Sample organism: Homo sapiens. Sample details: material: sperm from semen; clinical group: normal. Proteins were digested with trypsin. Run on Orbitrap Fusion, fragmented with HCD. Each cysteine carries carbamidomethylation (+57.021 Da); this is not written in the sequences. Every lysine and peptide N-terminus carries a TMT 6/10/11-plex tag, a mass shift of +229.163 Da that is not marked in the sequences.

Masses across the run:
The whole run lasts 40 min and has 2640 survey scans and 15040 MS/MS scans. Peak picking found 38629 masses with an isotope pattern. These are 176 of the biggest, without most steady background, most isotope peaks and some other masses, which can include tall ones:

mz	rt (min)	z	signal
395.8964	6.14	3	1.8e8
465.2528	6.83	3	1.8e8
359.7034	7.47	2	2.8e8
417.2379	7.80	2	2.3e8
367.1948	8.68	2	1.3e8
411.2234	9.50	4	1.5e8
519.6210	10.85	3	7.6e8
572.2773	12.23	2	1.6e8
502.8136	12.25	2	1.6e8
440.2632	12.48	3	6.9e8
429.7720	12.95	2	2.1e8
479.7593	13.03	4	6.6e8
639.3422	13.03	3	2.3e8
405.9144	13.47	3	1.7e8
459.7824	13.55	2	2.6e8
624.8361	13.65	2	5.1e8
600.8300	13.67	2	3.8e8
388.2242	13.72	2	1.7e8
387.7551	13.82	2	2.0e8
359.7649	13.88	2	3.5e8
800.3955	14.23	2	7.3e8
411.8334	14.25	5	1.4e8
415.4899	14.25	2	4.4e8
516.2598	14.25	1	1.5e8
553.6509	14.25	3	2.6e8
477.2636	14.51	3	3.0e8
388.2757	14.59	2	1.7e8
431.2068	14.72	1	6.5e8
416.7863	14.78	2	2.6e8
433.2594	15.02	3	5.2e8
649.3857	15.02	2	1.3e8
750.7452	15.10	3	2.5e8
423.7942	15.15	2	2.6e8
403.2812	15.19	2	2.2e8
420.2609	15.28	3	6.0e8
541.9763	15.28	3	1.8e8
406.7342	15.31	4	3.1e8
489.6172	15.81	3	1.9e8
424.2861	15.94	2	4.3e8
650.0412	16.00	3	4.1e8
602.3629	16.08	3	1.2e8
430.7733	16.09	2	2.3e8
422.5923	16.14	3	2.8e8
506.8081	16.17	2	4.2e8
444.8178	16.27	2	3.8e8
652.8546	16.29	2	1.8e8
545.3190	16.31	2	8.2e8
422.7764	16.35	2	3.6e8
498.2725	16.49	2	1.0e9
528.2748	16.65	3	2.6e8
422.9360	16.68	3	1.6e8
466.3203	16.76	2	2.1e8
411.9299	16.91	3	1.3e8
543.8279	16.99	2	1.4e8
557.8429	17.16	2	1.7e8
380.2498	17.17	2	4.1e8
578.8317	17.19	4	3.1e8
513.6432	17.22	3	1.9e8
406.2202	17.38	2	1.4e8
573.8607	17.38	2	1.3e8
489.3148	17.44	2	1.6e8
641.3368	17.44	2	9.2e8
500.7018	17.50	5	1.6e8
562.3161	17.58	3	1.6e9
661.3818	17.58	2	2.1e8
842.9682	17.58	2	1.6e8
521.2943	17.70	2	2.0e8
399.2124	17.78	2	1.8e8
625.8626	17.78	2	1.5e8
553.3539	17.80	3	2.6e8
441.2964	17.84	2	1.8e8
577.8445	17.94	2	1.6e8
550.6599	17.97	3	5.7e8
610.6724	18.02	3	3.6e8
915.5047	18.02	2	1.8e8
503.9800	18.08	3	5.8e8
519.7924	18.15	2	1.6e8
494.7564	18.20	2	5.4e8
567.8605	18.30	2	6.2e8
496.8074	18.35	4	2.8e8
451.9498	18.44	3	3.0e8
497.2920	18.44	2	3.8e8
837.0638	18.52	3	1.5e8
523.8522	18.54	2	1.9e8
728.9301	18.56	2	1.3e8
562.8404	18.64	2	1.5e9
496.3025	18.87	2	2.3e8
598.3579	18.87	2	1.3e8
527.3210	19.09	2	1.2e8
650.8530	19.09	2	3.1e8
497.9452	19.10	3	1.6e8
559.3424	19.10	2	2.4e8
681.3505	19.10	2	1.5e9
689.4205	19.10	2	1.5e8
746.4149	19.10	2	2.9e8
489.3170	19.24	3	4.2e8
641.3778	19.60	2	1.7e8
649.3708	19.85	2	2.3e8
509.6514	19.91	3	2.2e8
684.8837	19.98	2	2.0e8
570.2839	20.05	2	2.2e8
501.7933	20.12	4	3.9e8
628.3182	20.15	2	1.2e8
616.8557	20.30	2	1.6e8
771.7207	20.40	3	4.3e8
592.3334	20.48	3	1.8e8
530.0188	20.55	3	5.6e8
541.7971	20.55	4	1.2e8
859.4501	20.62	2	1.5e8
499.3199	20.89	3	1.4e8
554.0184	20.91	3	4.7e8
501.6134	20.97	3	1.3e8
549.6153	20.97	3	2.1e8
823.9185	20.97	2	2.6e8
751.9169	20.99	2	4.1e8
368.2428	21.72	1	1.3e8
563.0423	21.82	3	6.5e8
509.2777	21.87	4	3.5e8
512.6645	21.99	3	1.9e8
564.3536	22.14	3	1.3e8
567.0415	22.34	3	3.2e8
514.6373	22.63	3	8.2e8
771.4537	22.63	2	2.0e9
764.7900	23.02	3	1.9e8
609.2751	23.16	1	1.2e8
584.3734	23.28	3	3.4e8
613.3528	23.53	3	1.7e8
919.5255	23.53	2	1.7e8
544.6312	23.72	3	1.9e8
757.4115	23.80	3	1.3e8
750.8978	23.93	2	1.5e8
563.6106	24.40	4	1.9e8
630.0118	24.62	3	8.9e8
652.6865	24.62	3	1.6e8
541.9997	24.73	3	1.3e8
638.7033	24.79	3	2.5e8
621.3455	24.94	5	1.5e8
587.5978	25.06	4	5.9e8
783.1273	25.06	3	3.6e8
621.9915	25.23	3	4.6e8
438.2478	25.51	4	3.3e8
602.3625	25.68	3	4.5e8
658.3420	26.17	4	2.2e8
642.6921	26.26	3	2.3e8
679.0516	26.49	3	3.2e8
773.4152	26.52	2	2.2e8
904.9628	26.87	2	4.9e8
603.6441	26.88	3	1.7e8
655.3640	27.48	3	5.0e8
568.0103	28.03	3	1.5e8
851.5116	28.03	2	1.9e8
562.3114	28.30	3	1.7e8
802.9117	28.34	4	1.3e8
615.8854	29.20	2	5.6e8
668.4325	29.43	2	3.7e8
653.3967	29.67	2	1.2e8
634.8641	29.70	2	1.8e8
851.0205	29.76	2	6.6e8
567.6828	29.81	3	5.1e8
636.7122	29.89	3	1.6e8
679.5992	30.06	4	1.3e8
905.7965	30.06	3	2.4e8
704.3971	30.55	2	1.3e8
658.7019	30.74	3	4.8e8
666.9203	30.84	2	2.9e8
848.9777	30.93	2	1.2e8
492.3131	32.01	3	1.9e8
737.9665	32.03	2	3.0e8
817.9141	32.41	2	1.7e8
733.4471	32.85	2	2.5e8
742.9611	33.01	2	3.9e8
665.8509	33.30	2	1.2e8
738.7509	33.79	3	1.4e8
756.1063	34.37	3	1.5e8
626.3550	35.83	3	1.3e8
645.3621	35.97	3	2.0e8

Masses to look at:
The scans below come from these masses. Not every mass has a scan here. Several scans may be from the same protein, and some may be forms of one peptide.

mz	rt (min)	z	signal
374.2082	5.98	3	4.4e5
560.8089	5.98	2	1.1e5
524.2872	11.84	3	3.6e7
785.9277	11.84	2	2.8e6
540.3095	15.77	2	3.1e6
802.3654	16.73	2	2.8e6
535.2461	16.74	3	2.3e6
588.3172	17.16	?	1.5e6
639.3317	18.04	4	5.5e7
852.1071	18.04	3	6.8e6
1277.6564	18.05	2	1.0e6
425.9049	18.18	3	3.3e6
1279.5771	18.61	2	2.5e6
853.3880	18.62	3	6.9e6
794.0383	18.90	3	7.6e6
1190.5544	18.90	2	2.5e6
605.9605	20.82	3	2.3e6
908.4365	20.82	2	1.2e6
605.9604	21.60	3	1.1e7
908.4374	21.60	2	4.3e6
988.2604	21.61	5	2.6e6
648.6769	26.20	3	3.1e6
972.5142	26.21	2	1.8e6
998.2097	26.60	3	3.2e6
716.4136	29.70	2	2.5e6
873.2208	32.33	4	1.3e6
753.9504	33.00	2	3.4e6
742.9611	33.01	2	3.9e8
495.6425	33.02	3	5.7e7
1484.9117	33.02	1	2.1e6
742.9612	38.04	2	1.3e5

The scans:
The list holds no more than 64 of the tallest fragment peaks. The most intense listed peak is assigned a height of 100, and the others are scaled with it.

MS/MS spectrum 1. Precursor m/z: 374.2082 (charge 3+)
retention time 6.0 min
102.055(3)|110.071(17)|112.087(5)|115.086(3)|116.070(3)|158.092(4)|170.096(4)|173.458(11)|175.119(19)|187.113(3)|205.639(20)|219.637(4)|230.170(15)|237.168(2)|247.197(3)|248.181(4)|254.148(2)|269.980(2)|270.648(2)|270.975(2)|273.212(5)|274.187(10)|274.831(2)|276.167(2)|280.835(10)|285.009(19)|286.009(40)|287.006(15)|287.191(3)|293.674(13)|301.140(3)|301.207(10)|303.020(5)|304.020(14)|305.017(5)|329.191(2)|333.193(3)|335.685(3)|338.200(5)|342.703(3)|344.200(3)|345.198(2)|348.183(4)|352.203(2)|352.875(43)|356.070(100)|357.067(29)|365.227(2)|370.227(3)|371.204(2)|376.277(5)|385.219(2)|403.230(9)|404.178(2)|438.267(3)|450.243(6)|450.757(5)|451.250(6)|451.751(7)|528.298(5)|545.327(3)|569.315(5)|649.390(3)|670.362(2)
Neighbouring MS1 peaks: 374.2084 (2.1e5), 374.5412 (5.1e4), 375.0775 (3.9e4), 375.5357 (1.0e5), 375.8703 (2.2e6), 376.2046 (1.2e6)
Match: GM[Oxidation]TGRPTR, 90%
Peak labels: immonium R-NH3 at 112.09, y1-NH3 at 158.09, y1 at 175.12, y3(2+) at 187.11, intact tag at 230.17, y2 at 276.17, b1 at 287.19, y5(2+) at 293.67, y6-NH3(2+) at 335.69, y6(2+) at 344.20, prec-CH4SO(3+) at 352.88, b2-CH4SO at 370.23, b4-CH4SO at 528.30, y5-NH3 at 569.32, y6-NH3 at 670.36

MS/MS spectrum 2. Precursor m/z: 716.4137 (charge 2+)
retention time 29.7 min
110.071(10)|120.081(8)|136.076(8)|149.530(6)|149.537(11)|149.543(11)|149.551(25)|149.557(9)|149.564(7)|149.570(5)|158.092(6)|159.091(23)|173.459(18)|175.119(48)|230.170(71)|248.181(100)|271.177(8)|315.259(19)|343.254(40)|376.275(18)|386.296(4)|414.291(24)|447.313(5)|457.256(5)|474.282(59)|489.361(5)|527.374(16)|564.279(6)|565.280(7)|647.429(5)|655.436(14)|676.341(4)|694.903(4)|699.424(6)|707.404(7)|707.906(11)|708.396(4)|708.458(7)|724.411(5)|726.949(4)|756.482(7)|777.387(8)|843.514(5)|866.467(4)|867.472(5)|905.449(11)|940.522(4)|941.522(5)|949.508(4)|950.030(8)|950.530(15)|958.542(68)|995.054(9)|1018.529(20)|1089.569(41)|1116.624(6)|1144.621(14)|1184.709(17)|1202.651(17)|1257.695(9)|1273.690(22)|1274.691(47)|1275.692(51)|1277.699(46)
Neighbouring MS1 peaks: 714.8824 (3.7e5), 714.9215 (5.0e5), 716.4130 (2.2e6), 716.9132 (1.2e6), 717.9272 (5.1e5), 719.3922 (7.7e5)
Match: LALQTSDWIR, 99%
Peak labels: y1-NH3 at 158.09, immonium W at 159.09, y1 at 175.12, intact tag at 230.17, y2-NH3 at 271.18, a1 at 315.26, b1 at 343.25, a2 at 386.30, b2 at 414.29, y3-NH3 at 457.26, y3 at 474.28, b3 at 527.37, b4 at 655.44, y5 at 676.34, prec-H2O(2+) at 707.40, prec-H2O(2+)+i at 707.91, b5 at 756.48, y6 at 777.39, b6 at 843.51, y7 at 905.45, b7-H2O at 940.52, b7-NH3 at 941.52, b7 at 958.54, y8 at 1018.53, y9 at 1089.57, a8 at 1116.62, b8 at 1144.62, b9 at 1257.70

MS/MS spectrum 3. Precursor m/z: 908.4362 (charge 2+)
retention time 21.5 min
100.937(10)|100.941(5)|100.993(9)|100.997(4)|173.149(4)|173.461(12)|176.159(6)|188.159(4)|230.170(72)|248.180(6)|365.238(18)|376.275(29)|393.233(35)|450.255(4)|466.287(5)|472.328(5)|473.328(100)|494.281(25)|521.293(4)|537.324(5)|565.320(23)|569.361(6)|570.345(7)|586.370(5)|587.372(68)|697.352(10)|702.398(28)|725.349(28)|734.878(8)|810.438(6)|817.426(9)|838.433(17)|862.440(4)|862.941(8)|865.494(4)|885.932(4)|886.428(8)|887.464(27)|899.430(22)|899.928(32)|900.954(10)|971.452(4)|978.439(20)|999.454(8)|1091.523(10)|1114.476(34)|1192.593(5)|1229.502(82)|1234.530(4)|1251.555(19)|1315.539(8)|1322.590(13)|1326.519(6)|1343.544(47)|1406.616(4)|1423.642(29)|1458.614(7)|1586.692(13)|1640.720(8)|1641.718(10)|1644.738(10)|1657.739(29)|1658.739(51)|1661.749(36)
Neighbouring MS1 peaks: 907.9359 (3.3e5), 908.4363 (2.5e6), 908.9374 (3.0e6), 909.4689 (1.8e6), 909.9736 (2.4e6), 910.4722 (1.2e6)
Match: unidentified

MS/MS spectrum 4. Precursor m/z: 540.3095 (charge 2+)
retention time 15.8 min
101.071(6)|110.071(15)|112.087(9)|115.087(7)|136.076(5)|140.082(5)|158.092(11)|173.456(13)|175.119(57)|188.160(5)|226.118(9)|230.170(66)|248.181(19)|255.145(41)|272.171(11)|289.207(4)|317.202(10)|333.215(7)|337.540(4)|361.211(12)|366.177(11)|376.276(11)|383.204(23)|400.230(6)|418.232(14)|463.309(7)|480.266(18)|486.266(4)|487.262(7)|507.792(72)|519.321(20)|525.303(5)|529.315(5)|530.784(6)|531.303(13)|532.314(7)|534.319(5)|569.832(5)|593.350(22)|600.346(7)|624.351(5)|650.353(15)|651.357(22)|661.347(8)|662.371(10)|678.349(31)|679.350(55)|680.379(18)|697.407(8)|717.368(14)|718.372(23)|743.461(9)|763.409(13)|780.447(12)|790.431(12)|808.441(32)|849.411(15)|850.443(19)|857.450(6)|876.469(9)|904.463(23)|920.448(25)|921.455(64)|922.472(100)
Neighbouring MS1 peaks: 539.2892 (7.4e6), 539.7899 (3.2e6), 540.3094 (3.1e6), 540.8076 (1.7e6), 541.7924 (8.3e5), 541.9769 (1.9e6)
Match: SYLSQPR, 90%
Peak labels: immonium Q at 101.07, immonium R-NH3 at 112.09, immonium Y at 136.08, y1-NH3 at 158.09, y1 at 175.12, intact tag at 230.17, y2-NH3 at 255.15, y2 at 272.17, a1 at 289.21, b1 at 317.20, y3-NH3 at 383.20, y3 at 400.23, b2 at 480.27, y4 at 487.26, prec-H2O(2+) at 531.30, b3 at 593.35, y5 at 600.35, b4-H2O at 662.37, b4 at 680.38, y6 at 763.41, a5 at 780.45, b5-H2O at 790.43, b5 at 808.44

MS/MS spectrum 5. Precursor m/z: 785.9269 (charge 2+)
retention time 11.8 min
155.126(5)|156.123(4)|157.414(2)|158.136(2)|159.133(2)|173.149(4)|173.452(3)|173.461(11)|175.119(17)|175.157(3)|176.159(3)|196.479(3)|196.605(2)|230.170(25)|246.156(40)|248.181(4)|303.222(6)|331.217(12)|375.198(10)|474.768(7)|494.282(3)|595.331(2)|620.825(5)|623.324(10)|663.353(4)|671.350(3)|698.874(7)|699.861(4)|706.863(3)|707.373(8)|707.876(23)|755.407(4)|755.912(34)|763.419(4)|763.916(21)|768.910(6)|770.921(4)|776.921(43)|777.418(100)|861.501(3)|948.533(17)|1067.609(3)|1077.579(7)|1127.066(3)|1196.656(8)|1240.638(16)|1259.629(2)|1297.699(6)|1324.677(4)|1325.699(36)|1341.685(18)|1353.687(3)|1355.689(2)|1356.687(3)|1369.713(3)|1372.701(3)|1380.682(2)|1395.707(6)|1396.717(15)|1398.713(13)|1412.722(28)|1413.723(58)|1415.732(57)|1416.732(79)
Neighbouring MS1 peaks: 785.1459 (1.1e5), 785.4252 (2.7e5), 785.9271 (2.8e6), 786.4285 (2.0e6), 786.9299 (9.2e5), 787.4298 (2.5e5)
Match: TYESKEEAR, 99%
Peak labels: y1 at 175.12, intact tag at 230.17, y2 at 246.16, a1 at 303.22, b1 at 331.22, y3 at 375.20, y6(2+) at 474.77, b2 at 494.28, a3 at 595.33, y8(2+) at 620.83, b3 at 623.32, b7(2+) at 663.35, b8(2+) at 698.87, prec-H2O(2+) at 776.92, prec-NH3(2+) at 777.42, y5 at 861.50, y6 at 948.53, b5 at 1067.61, y7 at 1077.58, b6 at 1196.66, y8 at 1240.64, a7 at 1297.70, b7 at 1325.70

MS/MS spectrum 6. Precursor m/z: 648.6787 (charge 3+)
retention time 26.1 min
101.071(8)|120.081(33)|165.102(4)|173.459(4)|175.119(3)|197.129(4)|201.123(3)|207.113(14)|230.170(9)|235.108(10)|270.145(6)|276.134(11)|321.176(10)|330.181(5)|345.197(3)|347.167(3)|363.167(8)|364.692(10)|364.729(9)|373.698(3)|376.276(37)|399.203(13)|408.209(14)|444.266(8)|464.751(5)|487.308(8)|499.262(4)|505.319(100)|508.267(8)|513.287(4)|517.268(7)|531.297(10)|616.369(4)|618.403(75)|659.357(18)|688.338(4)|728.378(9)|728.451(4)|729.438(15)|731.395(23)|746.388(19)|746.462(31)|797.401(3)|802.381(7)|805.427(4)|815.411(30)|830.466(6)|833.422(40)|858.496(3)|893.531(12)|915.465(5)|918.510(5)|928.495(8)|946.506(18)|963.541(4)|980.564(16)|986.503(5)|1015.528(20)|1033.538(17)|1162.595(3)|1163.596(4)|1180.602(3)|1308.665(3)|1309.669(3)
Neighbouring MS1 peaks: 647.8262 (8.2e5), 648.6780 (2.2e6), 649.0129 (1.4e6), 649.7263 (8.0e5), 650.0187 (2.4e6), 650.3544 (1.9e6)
Match: VMGVDVQALNNQVGDR, 90%
Peak labels: immonium Q at 101.07, y1 at 175.12, intact tag at 230.17, y3 at 347.17, b4 at 616.37, y6 at 688.34, b5 at 731.40, y7 at 802.38, b6 at 830.47, y8 at 915.47, y9 at 986.50

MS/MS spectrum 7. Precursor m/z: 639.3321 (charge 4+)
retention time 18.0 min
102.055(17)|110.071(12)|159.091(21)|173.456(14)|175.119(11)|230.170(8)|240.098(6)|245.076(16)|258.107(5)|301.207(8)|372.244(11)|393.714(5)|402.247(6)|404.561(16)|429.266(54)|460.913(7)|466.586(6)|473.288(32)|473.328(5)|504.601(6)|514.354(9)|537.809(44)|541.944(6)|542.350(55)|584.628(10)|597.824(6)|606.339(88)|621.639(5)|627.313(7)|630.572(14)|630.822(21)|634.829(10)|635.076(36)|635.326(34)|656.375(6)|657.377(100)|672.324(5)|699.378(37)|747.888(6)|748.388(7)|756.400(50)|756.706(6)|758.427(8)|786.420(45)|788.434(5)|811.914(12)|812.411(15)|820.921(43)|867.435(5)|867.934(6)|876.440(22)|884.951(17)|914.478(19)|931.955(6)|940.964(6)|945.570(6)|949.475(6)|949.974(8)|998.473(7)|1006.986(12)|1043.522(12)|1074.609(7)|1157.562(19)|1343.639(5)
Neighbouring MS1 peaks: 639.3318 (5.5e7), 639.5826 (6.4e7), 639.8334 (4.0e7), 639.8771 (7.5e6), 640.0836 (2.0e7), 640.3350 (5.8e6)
Match: AAGIDEQENWHEGKENIR, 99%
Peak labels: immonium E at 102.06, immonium H at 110.07, immonium W at 159.09, y1 at 175.12, intact tag at 230.17, EQ-H2O internal at 240.10, DE internal at 245.08, EQ internal at 258.11, b1 at 301.21, b2 at 372.24, y3 at 402.25, y8(3+) at 404.56, b3 at 429.27, y9(3+) at 466.59, y6(2+) at 473.29, y10(3+) at 504.60, a4 at 514.35, y7(2+) at 537.81, b4 at 542.35, y8-NH3(2+) at 597.82, y8(2+) at 606.34, prec-H2O(4+) at 634.83, prec-NH3(4+) at 635.08, prec-NH3(4+)+i at 635.33, b5 at 657.38, y9(2+) at 699.38, y10-NH3(2+) at 747.89, y10-NH3(2+)+i at 748.39, y10(2+) at 756.40, a6 at 758.43, b6 at 786.42, y11-H2O(2+) at 811.91, y11-NH3(2+) at 812.41, y11(2+) at 820.92, y12-NH3(2+) at 876.44, y12(2+) at 884.95, b7 at 914.48, y13-NH3(2+) at 940.96, y6 at 945.57, y13(2+) at 949.48, y13(2+)+i at 949.97, y14-NH3(2+) at 998.47, y14(2+) at 1006.99, b8 at 1043.52, y7 at 1074.61, b9 at 1157.56, b10 at 1343.64

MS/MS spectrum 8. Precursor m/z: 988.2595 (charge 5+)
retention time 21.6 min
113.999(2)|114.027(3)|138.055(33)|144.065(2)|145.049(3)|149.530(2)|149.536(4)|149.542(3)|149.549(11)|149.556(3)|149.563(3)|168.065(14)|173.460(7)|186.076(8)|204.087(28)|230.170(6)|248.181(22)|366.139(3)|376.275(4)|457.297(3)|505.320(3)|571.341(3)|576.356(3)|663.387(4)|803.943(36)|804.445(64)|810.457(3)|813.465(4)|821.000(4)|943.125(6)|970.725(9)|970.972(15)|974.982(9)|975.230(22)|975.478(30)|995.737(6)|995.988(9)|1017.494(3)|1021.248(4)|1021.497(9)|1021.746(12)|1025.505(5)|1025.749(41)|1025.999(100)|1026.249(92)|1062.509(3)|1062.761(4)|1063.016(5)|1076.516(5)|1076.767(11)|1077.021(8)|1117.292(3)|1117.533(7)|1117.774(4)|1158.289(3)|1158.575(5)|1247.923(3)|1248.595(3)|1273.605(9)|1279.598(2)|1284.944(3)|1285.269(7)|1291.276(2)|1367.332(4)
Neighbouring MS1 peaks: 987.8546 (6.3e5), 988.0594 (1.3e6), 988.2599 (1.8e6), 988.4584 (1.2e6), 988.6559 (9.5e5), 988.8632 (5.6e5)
Match: unidentified

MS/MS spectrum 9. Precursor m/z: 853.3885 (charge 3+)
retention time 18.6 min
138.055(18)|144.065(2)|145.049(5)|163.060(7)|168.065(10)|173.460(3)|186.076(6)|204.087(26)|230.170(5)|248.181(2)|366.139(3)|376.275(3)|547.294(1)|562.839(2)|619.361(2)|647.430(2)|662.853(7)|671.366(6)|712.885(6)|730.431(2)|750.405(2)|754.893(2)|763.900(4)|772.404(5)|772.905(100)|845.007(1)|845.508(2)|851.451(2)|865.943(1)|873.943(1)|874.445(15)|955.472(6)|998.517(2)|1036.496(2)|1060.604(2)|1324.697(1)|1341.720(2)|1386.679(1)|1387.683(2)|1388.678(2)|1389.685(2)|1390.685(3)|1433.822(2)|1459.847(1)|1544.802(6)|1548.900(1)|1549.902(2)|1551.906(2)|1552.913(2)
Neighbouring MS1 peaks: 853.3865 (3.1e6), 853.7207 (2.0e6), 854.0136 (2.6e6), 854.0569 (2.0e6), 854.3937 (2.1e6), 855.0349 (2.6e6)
Match: N[Glycan:HexNAc2Hex5]FTMNEK, 90%
Peak labels: oxonium HexNAc fragment at 138.06, oxonium HexNAc fragment at 144.07, oxonium HexNAc-2H2O at 168.07, oxonium HexNAc-H2O at 186.08, oxonium HexNAc at 204.09, intact tag at 230.17, oxonium HexHexNAc at 366.14, y1 at 376.28, y3 at 619.36, Y0(2+) at 671.37, y4 at 750.41, Y1(2+) at 772.91, y5 at 851.45, Y2(2+) at 874.45, Y3(2+) at 955.47, y6 at 998.52, Y4(2+) at 1036.50, Y0 at 1341.72, Y1 at 1544.80

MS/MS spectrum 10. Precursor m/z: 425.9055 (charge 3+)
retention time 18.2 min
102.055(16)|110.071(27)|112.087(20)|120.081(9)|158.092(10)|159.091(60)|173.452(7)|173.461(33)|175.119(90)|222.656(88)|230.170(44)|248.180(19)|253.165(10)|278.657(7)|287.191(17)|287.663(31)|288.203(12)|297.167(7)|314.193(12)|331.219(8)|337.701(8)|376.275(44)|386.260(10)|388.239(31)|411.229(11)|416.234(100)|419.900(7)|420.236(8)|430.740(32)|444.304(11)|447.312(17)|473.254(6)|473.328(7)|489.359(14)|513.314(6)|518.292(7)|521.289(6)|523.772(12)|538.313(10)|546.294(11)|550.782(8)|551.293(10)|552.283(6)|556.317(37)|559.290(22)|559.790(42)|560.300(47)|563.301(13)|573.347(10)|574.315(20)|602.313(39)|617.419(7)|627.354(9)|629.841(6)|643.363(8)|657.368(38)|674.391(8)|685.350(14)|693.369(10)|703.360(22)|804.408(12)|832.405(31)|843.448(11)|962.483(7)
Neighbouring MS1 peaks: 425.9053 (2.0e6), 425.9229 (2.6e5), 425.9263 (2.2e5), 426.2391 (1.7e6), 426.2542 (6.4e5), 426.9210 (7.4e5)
Match: GEWTELRR, 99%
Peak labels: immonium E at 102.06, immonium R-NH3 at 112.09, y1-NH3 at 158.09, immonium W at 159.09, y1 at 175.12, y3(2+) at 222.66, intact tag at 230.17, b1 at 287.19, y2-NH3 at 314.19, y2 at 331.22, y5(2+) at 337.70, a2 at 388.24, b2 at 416.23, prec-H2O(3+) at 419.90, prec-H2O(3+)+i at 420.24, y6(2+) at 430.74, y3 at 444.30, b7(2+) at 551.29, y4-NH3 at 556.32, y4 at 573.35, a3 at 574.32, b3 at 602.31, y5-NH3 at 657.37, y5 at 674.39, b4-H2O at 685.35, b4 at 703.36, a5 at 804.41, b5 at 832.41, y6-NH3 at 843.45

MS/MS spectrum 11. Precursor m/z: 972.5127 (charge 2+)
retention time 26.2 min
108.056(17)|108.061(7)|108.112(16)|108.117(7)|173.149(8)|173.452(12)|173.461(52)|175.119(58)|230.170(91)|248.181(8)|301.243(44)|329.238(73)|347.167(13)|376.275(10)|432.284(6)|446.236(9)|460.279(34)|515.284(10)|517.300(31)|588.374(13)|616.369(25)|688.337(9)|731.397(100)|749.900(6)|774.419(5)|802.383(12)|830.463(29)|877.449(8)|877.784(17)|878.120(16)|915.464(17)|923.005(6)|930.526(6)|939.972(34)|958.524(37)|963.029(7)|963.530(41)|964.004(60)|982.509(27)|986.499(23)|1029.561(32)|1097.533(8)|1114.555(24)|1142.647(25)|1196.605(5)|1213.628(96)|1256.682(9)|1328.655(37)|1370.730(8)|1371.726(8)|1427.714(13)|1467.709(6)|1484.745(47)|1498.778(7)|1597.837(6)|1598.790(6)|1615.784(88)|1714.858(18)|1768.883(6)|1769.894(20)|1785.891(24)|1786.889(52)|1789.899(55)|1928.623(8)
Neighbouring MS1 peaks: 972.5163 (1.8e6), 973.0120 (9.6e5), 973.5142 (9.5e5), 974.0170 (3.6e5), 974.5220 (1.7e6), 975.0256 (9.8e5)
Same neutral mass as scan 6, at another charge and at about the same time. Shared peaks include scan 6's b5, b6, y1, y3, y6, y7, y8 and y9.
Match: VMGVDVQALNNQVGDR, 99%
Peak labels: y1 at 175.12, intact tag at 230.17, a1 at 301.24, b1 at 329.24, y3 at 347.17, a2 at 432.28, y4 at 446.24, b2 at 460.28, b3 at 517.30, a4 at 588.37, b4 at 616.37, y6 at 688.34, b5 at 731.40, y7 at 802.38, b6 at 830.46, y8 at 915.46, a7 at 930.53, b7 at 958.52, prec-NH3(2+) at 964.00, y9 at 986.50, b8 at 1029.56, y10-NH3 at 1097.53, y10 at 1114.56, b9 at 1142.65, y11-NH3 at 1196.61, y11 at 1213.63, b10 at 1256.68, y12 at 1328.66, b11 at 1370.73, b11+i at 1371.73, y13 at 1427.71, y14-NH3 at 1467.71, y14 at 1484.75, b12 at 1498.78, y15 at 1615.78, b15 at 1769.89

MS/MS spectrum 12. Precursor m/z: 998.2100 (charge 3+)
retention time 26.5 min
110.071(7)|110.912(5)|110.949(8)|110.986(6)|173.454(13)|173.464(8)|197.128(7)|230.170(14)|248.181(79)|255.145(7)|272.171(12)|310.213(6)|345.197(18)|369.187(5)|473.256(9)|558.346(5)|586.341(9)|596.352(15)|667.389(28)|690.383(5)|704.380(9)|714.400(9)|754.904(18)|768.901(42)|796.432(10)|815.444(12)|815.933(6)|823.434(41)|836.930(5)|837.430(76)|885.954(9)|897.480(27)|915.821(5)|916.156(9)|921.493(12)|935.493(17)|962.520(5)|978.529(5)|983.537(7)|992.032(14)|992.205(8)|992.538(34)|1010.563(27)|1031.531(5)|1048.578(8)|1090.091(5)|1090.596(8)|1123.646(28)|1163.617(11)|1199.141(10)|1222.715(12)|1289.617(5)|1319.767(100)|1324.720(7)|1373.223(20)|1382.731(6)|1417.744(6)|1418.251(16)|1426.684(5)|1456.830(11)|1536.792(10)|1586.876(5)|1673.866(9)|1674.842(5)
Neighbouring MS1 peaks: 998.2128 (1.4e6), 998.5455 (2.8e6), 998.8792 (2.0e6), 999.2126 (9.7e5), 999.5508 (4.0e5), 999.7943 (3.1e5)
Match: unidentified

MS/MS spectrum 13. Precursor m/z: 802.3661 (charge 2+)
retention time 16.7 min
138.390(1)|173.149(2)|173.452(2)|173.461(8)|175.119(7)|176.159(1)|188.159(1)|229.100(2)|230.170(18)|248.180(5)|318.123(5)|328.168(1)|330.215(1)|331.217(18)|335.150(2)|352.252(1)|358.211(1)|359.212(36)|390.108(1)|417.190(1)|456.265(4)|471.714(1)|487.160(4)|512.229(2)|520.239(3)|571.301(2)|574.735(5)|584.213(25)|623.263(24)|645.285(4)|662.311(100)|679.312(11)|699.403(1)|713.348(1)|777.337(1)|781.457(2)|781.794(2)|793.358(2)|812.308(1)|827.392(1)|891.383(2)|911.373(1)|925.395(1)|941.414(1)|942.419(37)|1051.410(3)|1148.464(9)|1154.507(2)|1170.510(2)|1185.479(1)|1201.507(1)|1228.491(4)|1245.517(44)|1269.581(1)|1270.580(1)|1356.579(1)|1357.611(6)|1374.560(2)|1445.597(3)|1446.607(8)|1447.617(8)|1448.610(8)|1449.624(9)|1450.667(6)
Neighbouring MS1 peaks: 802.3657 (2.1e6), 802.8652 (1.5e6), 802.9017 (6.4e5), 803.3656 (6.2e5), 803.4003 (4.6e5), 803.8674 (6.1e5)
Match: EPPCNDPMVCR, 99%
Peak labels: y1 at 175.12, PM internal at 229.10, intact tag at 230.17, y2-NH3 at 318.12, PMV internal at 328.17, a1 at 331.22, y2 at 335.15, b1 at 359.21, CND internal at 390.11, y3-NH3 at 417.19, b2 at 456.27, PCND internal at 487.16, y9(2+) at 574.74, PPCND internal at 584.21, y10(2+) at 623.26, y5-NH3 at 645.29, y5 at 662.31, b4 at 713.35, y6 at 777.34, prec-H2O(2+) at 793.36, b5 at 827.39, y7 at 891.38, b6-NH3 at 925.40, b6 at 942.42, y8 at 1051.41, y9 at 1148.46, b8 at 1170.51, y10-NH3 at 1228.49, y10 at 1245.52, b9 at 1269.58, b9+i at 1270.58

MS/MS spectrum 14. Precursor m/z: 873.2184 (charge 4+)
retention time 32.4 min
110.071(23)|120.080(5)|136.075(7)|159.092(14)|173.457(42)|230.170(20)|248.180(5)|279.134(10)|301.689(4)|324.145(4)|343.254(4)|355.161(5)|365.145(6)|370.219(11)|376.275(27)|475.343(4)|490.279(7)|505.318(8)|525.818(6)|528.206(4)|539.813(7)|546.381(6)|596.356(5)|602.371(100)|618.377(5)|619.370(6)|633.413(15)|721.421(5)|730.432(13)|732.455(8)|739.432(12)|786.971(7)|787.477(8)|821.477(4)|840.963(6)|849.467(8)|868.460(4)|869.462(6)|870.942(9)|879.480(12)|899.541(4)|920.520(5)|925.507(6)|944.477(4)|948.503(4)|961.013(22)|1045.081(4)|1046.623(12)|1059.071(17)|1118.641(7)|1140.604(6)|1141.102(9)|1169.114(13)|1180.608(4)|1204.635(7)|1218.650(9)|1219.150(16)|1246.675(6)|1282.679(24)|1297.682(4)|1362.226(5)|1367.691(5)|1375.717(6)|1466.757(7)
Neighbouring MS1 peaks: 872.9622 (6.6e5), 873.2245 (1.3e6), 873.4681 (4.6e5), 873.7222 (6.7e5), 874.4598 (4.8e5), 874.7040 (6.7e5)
Match: IEFISTMEGYKYPVYGVQWHPEK isolated at M+1, 99%
Peak labels: immonium H at 110.07, immonium F at 120.08, immonium Y at 136.08, immonium W at 159.09, intact tag at 230.17, y3(2+) at 301.69, WH internal at 324.15, b1 at 343.25, y4(2+) at 370.22, y1 at 376.28, y2 at 505.32, y3 at 602.37, KYP internal at 618.38, b3 at 619.37, y4-H2O at 721.42, b4 at 732.46, y4 at 739.43, prec-H2O(4+) at 868.46, b11(2+) at 879.48, b6 at 920.52, y5 at 925.51, b12(2+) at 961.01, y13(2+) at 1045.08, b14(2+) at 1059.07, b15(2+) at 1140.60, b15(2+)+i at 1141.10, b16(2+) at 1169.11, b8 at 1180.61, b17(2+) at 1218.65, b17(2+)+i at 1219.15, b18(2+) at 1282.68, b19(2+) at 1375.72

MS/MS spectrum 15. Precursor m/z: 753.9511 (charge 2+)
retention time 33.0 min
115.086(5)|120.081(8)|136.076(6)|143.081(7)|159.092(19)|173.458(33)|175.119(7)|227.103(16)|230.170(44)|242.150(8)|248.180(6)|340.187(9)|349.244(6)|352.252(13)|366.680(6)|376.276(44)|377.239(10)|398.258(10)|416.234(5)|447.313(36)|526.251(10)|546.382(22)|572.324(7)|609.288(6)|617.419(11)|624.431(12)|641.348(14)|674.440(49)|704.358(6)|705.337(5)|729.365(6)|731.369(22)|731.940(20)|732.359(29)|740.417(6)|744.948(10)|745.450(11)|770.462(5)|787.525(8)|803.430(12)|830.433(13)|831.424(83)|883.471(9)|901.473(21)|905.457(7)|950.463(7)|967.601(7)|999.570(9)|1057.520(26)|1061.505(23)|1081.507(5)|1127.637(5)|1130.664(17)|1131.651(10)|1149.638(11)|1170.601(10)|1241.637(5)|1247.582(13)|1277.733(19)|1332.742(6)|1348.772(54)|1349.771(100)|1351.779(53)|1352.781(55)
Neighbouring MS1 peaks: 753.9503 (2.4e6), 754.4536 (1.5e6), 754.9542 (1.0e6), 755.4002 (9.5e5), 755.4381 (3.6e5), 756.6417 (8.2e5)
Match: FYTIEILK + a sodium ion in place of a proton (+21.982 Da) (site open), 40%
Peak labels: immonium F at 120.08, immonium Y at 136.08, intact tag at 230.17, a1 at 349.24, y1 at 376.28, b1 at 377.24, b3 at 641.35, prec-H2O(2+) at 744.95, prec-H2O(2+)+i at 745.45, b5 at 905.46, y6 at 967.60, y7 at 1130.66

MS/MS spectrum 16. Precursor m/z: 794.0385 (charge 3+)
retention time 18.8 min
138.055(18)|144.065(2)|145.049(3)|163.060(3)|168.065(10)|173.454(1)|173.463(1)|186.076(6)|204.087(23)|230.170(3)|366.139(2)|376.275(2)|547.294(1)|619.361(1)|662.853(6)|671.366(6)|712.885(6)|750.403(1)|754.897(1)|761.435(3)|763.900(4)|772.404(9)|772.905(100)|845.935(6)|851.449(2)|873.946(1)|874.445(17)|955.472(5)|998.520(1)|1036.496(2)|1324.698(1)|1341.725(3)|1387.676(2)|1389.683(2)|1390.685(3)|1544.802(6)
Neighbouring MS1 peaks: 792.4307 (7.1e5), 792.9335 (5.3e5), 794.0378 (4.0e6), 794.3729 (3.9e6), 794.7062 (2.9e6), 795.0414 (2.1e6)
Match: N[Glycan:HexNAc2Hex3Fuc1]FTMNEK, 90%
Peak labels: oxonium HexNAc fragment at 138.06, oxonium HexNAc fragment at 144.07, oxonium HexNAc-2H2O at 168.07, oxonium HexNAc-H2O at 186.08, oxonium HexNAc at 204.09, intact tag at 230.17, oxonium HexHexNAc at 366.14, y1 at 376.28, y3 at 619.36, Y0(2+) at 671.37, y4 at 750.40, Y1(2+) at 772.91, Y1+Fuc(2+) at 845.94, y5 at 851.45, Y2(2+) at 874.45, Y3(2+) at 955.47, y6 at 998.52, Y4(2+) at 1036.50, Y0 at 1341.73, Y1 at 1544.80

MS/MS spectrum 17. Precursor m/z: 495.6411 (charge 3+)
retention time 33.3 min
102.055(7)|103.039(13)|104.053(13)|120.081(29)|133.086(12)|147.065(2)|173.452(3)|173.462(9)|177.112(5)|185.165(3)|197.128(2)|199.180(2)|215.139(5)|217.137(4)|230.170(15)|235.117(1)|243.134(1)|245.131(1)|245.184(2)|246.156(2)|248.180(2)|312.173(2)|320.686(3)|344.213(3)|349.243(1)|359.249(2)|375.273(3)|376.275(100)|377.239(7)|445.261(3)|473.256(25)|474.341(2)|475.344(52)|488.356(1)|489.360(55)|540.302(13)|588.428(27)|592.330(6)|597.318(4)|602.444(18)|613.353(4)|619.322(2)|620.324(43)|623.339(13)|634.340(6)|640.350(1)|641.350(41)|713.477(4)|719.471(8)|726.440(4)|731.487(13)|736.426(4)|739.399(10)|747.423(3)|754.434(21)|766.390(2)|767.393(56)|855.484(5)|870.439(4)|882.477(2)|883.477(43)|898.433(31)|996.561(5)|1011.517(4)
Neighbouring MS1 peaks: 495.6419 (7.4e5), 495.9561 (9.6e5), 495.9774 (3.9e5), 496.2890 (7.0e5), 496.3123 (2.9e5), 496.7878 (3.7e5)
Match: FYTIEILK, 99%
Peak labels: immonium E at 102.06, immonium F at 120.08, TI-H2O internal at 197.13, TI internal at 215.14, intact tag at 230.17, IE internal at 243.13, y2(2+) at 245.18, a1 at 349.24, y1-NH3 at 359.25, y1 at 376.28, b1 at 377.24, y2 at 489.36, b2 at 540.30, y3 at 602.44, a3 at 613.35, b3-H2O at 623.34, b3 at 641.35, y4-H2O at 713.48, a4 at 726.44, y4 at 731.49, b4-H2O at 736.43, b4 at 754.43, a5 at 855.48, b5 at 883.48, b6 at 996.56

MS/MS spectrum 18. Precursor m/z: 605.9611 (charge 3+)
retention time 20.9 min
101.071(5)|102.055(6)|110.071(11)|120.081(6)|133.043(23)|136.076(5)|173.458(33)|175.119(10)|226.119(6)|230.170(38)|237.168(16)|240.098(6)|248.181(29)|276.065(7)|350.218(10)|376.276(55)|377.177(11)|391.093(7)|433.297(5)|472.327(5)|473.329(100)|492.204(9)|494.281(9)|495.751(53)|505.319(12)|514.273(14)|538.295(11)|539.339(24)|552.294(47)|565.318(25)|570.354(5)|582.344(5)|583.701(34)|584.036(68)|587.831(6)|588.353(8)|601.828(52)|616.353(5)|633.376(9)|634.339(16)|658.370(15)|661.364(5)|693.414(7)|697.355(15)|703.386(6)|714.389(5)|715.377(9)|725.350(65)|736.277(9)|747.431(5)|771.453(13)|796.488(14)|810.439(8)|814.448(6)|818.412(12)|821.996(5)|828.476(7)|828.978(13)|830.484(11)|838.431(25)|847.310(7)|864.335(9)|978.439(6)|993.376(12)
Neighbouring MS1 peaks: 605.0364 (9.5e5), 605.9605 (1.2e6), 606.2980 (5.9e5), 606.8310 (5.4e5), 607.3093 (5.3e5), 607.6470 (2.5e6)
Match: YTACLCDDN[Deamidated]PK, 99%
Peak labels: immonium C(cam) at 133.04, immonium Y at 136.08, intact tag at 230.17, y2(2+) at 237.17, y1 at 376.28, CDD internal at 391.09, y2 at 473.33, b2 at 494.28, b3 at 565.32, y3 at 588.35, a4 at 697.36, y4 at 703.39, b4 at 725.35, a5 at 810.44, y5 at 818.41, b5 at 838.43, y6 at 978.44

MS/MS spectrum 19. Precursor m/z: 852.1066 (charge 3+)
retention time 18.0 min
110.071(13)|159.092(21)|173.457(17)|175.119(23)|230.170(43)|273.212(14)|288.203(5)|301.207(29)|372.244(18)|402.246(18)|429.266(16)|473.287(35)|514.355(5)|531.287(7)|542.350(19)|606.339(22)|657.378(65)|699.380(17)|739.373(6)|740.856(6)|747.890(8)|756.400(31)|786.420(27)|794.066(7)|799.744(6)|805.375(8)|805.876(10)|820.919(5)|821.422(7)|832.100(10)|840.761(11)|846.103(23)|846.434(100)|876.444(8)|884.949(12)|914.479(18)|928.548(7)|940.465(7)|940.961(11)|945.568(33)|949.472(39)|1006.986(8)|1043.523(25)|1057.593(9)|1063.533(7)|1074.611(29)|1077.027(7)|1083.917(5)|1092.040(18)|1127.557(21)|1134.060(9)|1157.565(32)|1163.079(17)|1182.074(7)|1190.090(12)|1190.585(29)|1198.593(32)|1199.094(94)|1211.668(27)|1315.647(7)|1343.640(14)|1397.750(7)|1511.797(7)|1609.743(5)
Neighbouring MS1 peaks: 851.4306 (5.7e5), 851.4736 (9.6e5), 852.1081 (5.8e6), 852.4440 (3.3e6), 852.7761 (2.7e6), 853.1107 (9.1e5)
The same neutral mass as scan 7, at another charge and at about the same time. The peaks in common include scan 7's y7, y8(2+), y9(2+), y10(2+), y11(2+), y12(2+), y13(2+) and y14(2+).
Match: AAGIDEQENWHEGKENIR, 99%
Peak labels: immonium H at 110.07, immonium W at 159.09, y1 at 175.12, intact tag at 230.17, a1 at 273.21, y2 at 288.20, b1 at 301.21, b2 at 372.24, y3 at 402.25, b3 at 429.27, y6(2+) at 473.29, a4 at 514.36, y4 at 531.29, b4 at 542.35, y8(2+) at 606.34, b5 at 657.38, y9(2+) at 699.38, b11(2+) at 740.86, y10-NH3(2+) at 747.89, y10(2+) at 756.40, b6 at 786.42, b12(2+) at 805.38, b12(2+)+i at 805.88, y11(2+) at 820.92, y11(2+)+i at 821.42, prec-H2O(3+) at 846.10, prec-NH3(3+) at 846.43, y12-NH3(2+) at 876.44, y12(2+) at 884.95, b7 at 914.48, y6-NH3 at 928.55, y13-H2O(2+) at 940.47, y13-NH3(2+) at 940.96, y6 at 945.57, y13(2+) at 949.47, y14(2+) at 1006.99, b8 at 1043.52, y7-NH3 at 1057.59, y15(2+) at 1063.53, y7 at 1074.61, b15(2+) at 1077.03, y16(2+) at 1092.04, y17(2+) at 1127.56, b16(2+) at 1134.06, b9 at 1157.57, y8 at 1211.67, a10 at 1315.65, b10 at 1343.64, y9 at 1397.75, y10 at 1511.80, b12 at 1609.74

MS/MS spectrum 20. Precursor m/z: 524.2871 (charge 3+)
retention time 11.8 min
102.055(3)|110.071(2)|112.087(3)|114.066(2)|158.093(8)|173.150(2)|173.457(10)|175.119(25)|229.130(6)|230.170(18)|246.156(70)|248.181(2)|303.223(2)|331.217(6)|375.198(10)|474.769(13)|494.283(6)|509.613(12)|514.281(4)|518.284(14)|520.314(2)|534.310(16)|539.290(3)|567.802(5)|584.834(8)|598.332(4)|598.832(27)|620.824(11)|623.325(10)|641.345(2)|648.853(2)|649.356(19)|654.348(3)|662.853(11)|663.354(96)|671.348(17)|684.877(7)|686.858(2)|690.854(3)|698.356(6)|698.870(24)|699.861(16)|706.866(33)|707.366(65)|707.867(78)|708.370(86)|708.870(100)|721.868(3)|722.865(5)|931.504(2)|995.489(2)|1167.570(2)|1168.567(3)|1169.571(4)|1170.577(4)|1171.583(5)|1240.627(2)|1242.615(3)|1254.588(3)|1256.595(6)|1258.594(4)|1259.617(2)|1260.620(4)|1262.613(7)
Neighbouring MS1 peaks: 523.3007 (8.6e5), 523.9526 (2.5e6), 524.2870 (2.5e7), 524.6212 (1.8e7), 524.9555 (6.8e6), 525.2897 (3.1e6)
Same neutral mass as scan 5, at another charge and at about the same time. Recurring here: that scan's b7(2+), b8(2+), y1, y2, y3, y6(2+), y8 and y8(2+).
Match: TYESKEEAR, 99%
Peak labels: immonium E at 102.06, immonium R-NH3 at 112.09, y1-NH3 at 158.09, y1 at 175.12, y2-NH3 at 229.13, intact tag at 230.17, y2 at 246.16, a1 at 303.22, b1 at 331.22, y3 at 375.20, y6(2+) at 474.77, b2 at 494.28, prec-H2O(3+) at 518.28, b5(2+) at 534.31, y7(2+) at 539.29, b6(2+) at 598.83, y8(2+) at 620.82, b3 at 623.33, b7-H2O(2+) at 654.35, b7(2+) at 663.35, b8(2+) at 698.87, y6-NH3 at 931.50, y8 at 1240.63

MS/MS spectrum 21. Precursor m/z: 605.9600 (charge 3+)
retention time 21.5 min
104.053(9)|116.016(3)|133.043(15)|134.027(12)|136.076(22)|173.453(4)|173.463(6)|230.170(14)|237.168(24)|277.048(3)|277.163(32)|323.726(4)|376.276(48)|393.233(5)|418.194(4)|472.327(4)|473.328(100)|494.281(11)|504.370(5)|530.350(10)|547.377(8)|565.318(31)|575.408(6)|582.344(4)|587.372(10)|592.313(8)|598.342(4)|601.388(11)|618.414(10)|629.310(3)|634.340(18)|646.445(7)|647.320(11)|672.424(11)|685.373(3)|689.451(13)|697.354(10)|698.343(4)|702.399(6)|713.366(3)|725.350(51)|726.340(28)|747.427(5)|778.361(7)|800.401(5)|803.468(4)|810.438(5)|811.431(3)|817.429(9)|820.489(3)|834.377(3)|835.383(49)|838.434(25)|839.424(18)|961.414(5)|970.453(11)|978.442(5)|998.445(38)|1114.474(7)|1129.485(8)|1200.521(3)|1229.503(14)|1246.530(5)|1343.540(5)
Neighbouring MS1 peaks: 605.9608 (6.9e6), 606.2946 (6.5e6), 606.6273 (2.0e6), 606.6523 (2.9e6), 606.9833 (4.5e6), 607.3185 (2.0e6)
Same neutral mass and time as scan 18, whose b2, b3, b4, b5, y2, y2(2+) and y6 are here too. So it is probably the same peptide, though this scan can't settle it alone.
Match: not identified

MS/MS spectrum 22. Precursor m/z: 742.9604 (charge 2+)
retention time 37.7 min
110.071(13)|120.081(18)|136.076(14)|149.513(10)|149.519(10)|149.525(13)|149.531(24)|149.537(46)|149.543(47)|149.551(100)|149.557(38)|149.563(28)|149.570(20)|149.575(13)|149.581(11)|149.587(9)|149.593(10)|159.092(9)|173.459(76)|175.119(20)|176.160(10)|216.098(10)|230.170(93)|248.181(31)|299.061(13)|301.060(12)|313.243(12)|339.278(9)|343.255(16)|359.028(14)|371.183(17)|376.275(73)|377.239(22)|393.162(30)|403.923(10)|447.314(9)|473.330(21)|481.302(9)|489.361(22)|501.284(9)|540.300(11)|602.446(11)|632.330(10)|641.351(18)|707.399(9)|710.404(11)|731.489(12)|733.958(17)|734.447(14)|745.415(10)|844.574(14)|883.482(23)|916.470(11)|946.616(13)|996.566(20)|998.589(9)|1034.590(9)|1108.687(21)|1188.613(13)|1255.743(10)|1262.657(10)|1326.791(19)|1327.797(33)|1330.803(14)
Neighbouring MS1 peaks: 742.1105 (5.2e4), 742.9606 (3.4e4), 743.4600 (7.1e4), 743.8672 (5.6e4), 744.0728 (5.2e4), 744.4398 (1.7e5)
The same neutral mass as scan 17, at another charge, but 4 min later. Shared peaks include that scan's b2, b3, b5, b6, y1, y2, y3 and y4.
Match: FYTIEILK, 99%
Peak labels: immonium F at 120.08, immonium Y at 136.08, intact tag at 230.17, y1 at 376.28, b1 at 377.24, y2 at 489.36, b2 at 540.30, y3 at 602.45, b3 at 641.35, y4 at 731.49, prec-H2O(2+) at 733.96, prec-NH3(2+) at 734.45, y5 at 844.57, b5 at 883.48, b6 at 996.57, y7 at 1108.69

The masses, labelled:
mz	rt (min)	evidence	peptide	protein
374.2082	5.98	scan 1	GM[Oxidation]TGRPTR	LAP3
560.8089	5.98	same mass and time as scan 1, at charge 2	GM[Oxidation]TGRPTR	LAP3
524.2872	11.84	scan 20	TYESKEEAR	CTSF
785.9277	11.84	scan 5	TYESKEEAR	CTSF
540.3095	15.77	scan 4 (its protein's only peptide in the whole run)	SYLSQPR	LIPG (rests on one peptide)
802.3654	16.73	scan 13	EPPCNDPMVCR	CTSF
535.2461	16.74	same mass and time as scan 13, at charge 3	EPPCNDPMVCR	CTSF
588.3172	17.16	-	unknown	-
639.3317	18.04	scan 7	AAGIDEQENWHEGKENIR	LAP3
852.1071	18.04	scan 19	AAGIDEQENWHEGKENIR	LAP3
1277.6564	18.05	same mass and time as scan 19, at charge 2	AAGIDEQENWHEGKENIR	LAP3
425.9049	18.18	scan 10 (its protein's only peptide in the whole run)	GEWTELRR	PITHD1 (rests on one peptide)
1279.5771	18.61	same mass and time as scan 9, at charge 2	N[Glycan:HexNAc2Hex5]FTMNEK	GGH
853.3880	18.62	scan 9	N[Glycan:HexNAc2Hex5]FTMNEK	GGH
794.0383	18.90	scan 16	N[Glycan:HexNAc2Hex3Fuc1]FTMNEK	GGH
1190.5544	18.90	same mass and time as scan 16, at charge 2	N[Glycan:HexNAc2Hex3Fuc1]FTMNEK	GGH
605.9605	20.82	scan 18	YTACLCDDN[Deamidated]PK	PIP
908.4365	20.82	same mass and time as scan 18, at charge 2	YTACLCDDN[Deamidated]PK	PIP
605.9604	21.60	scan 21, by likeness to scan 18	YTACLCDDN[Deamidated]PK	PIP
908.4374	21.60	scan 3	unknown	-
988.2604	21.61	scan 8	unknown	-
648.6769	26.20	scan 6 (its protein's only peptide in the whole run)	VMGVDVQALNNQVGDR	RIBC1 (rests on one peptide)
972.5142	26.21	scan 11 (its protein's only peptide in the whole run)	VMGVDVQALNNQVGDR	RIBC1 (rests on one peptide)
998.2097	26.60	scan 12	unknown	-
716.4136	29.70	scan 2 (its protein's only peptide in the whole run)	LALQTSDWIR	NMNAT3 (rests on one peptide)
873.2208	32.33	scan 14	IEFISTMEGYKYPVYGVQWHPEK isolated at M+1	GGH
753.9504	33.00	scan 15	FYTIEILK + a sodium ion in place of a proton (+21.982 Da) (site open) (only a guess)	PIP, if the peptide is right
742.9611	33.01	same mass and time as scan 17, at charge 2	FYTIEILK	PIP
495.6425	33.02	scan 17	FYTIEILK	PIP
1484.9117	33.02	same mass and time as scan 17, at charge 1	FYTIEILK	PIP
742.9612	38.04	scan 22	FYTIEILK	PIP

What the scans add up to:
- Scans 1, 7 and 19: 2 peptides of Cytosol aminopeptidase (LAP3, P28838). These scans cover residues 105-122 and 498-505 of its 519 residues.
- Scans 5, 13 and 20: 2 peptides of Cathepsin F (CTSF, Q9UBX1). These scans cover residues 86-96 and 197-205 of its 484 residues.
- Scans 9, 14 and 16: 2 peptides of Gamma-glutamyl hydrolase (GGH, Q92820). These scans cover residues 203-209 and 225-247 of its 318 residues.
- Scans 17, 18 and 22: 2 peptides of Prolactin-inducible protein (PIP, P12273). These scans cover residues 86-96 and 137-144 of its 146 residues. Scan 15 may belong here too.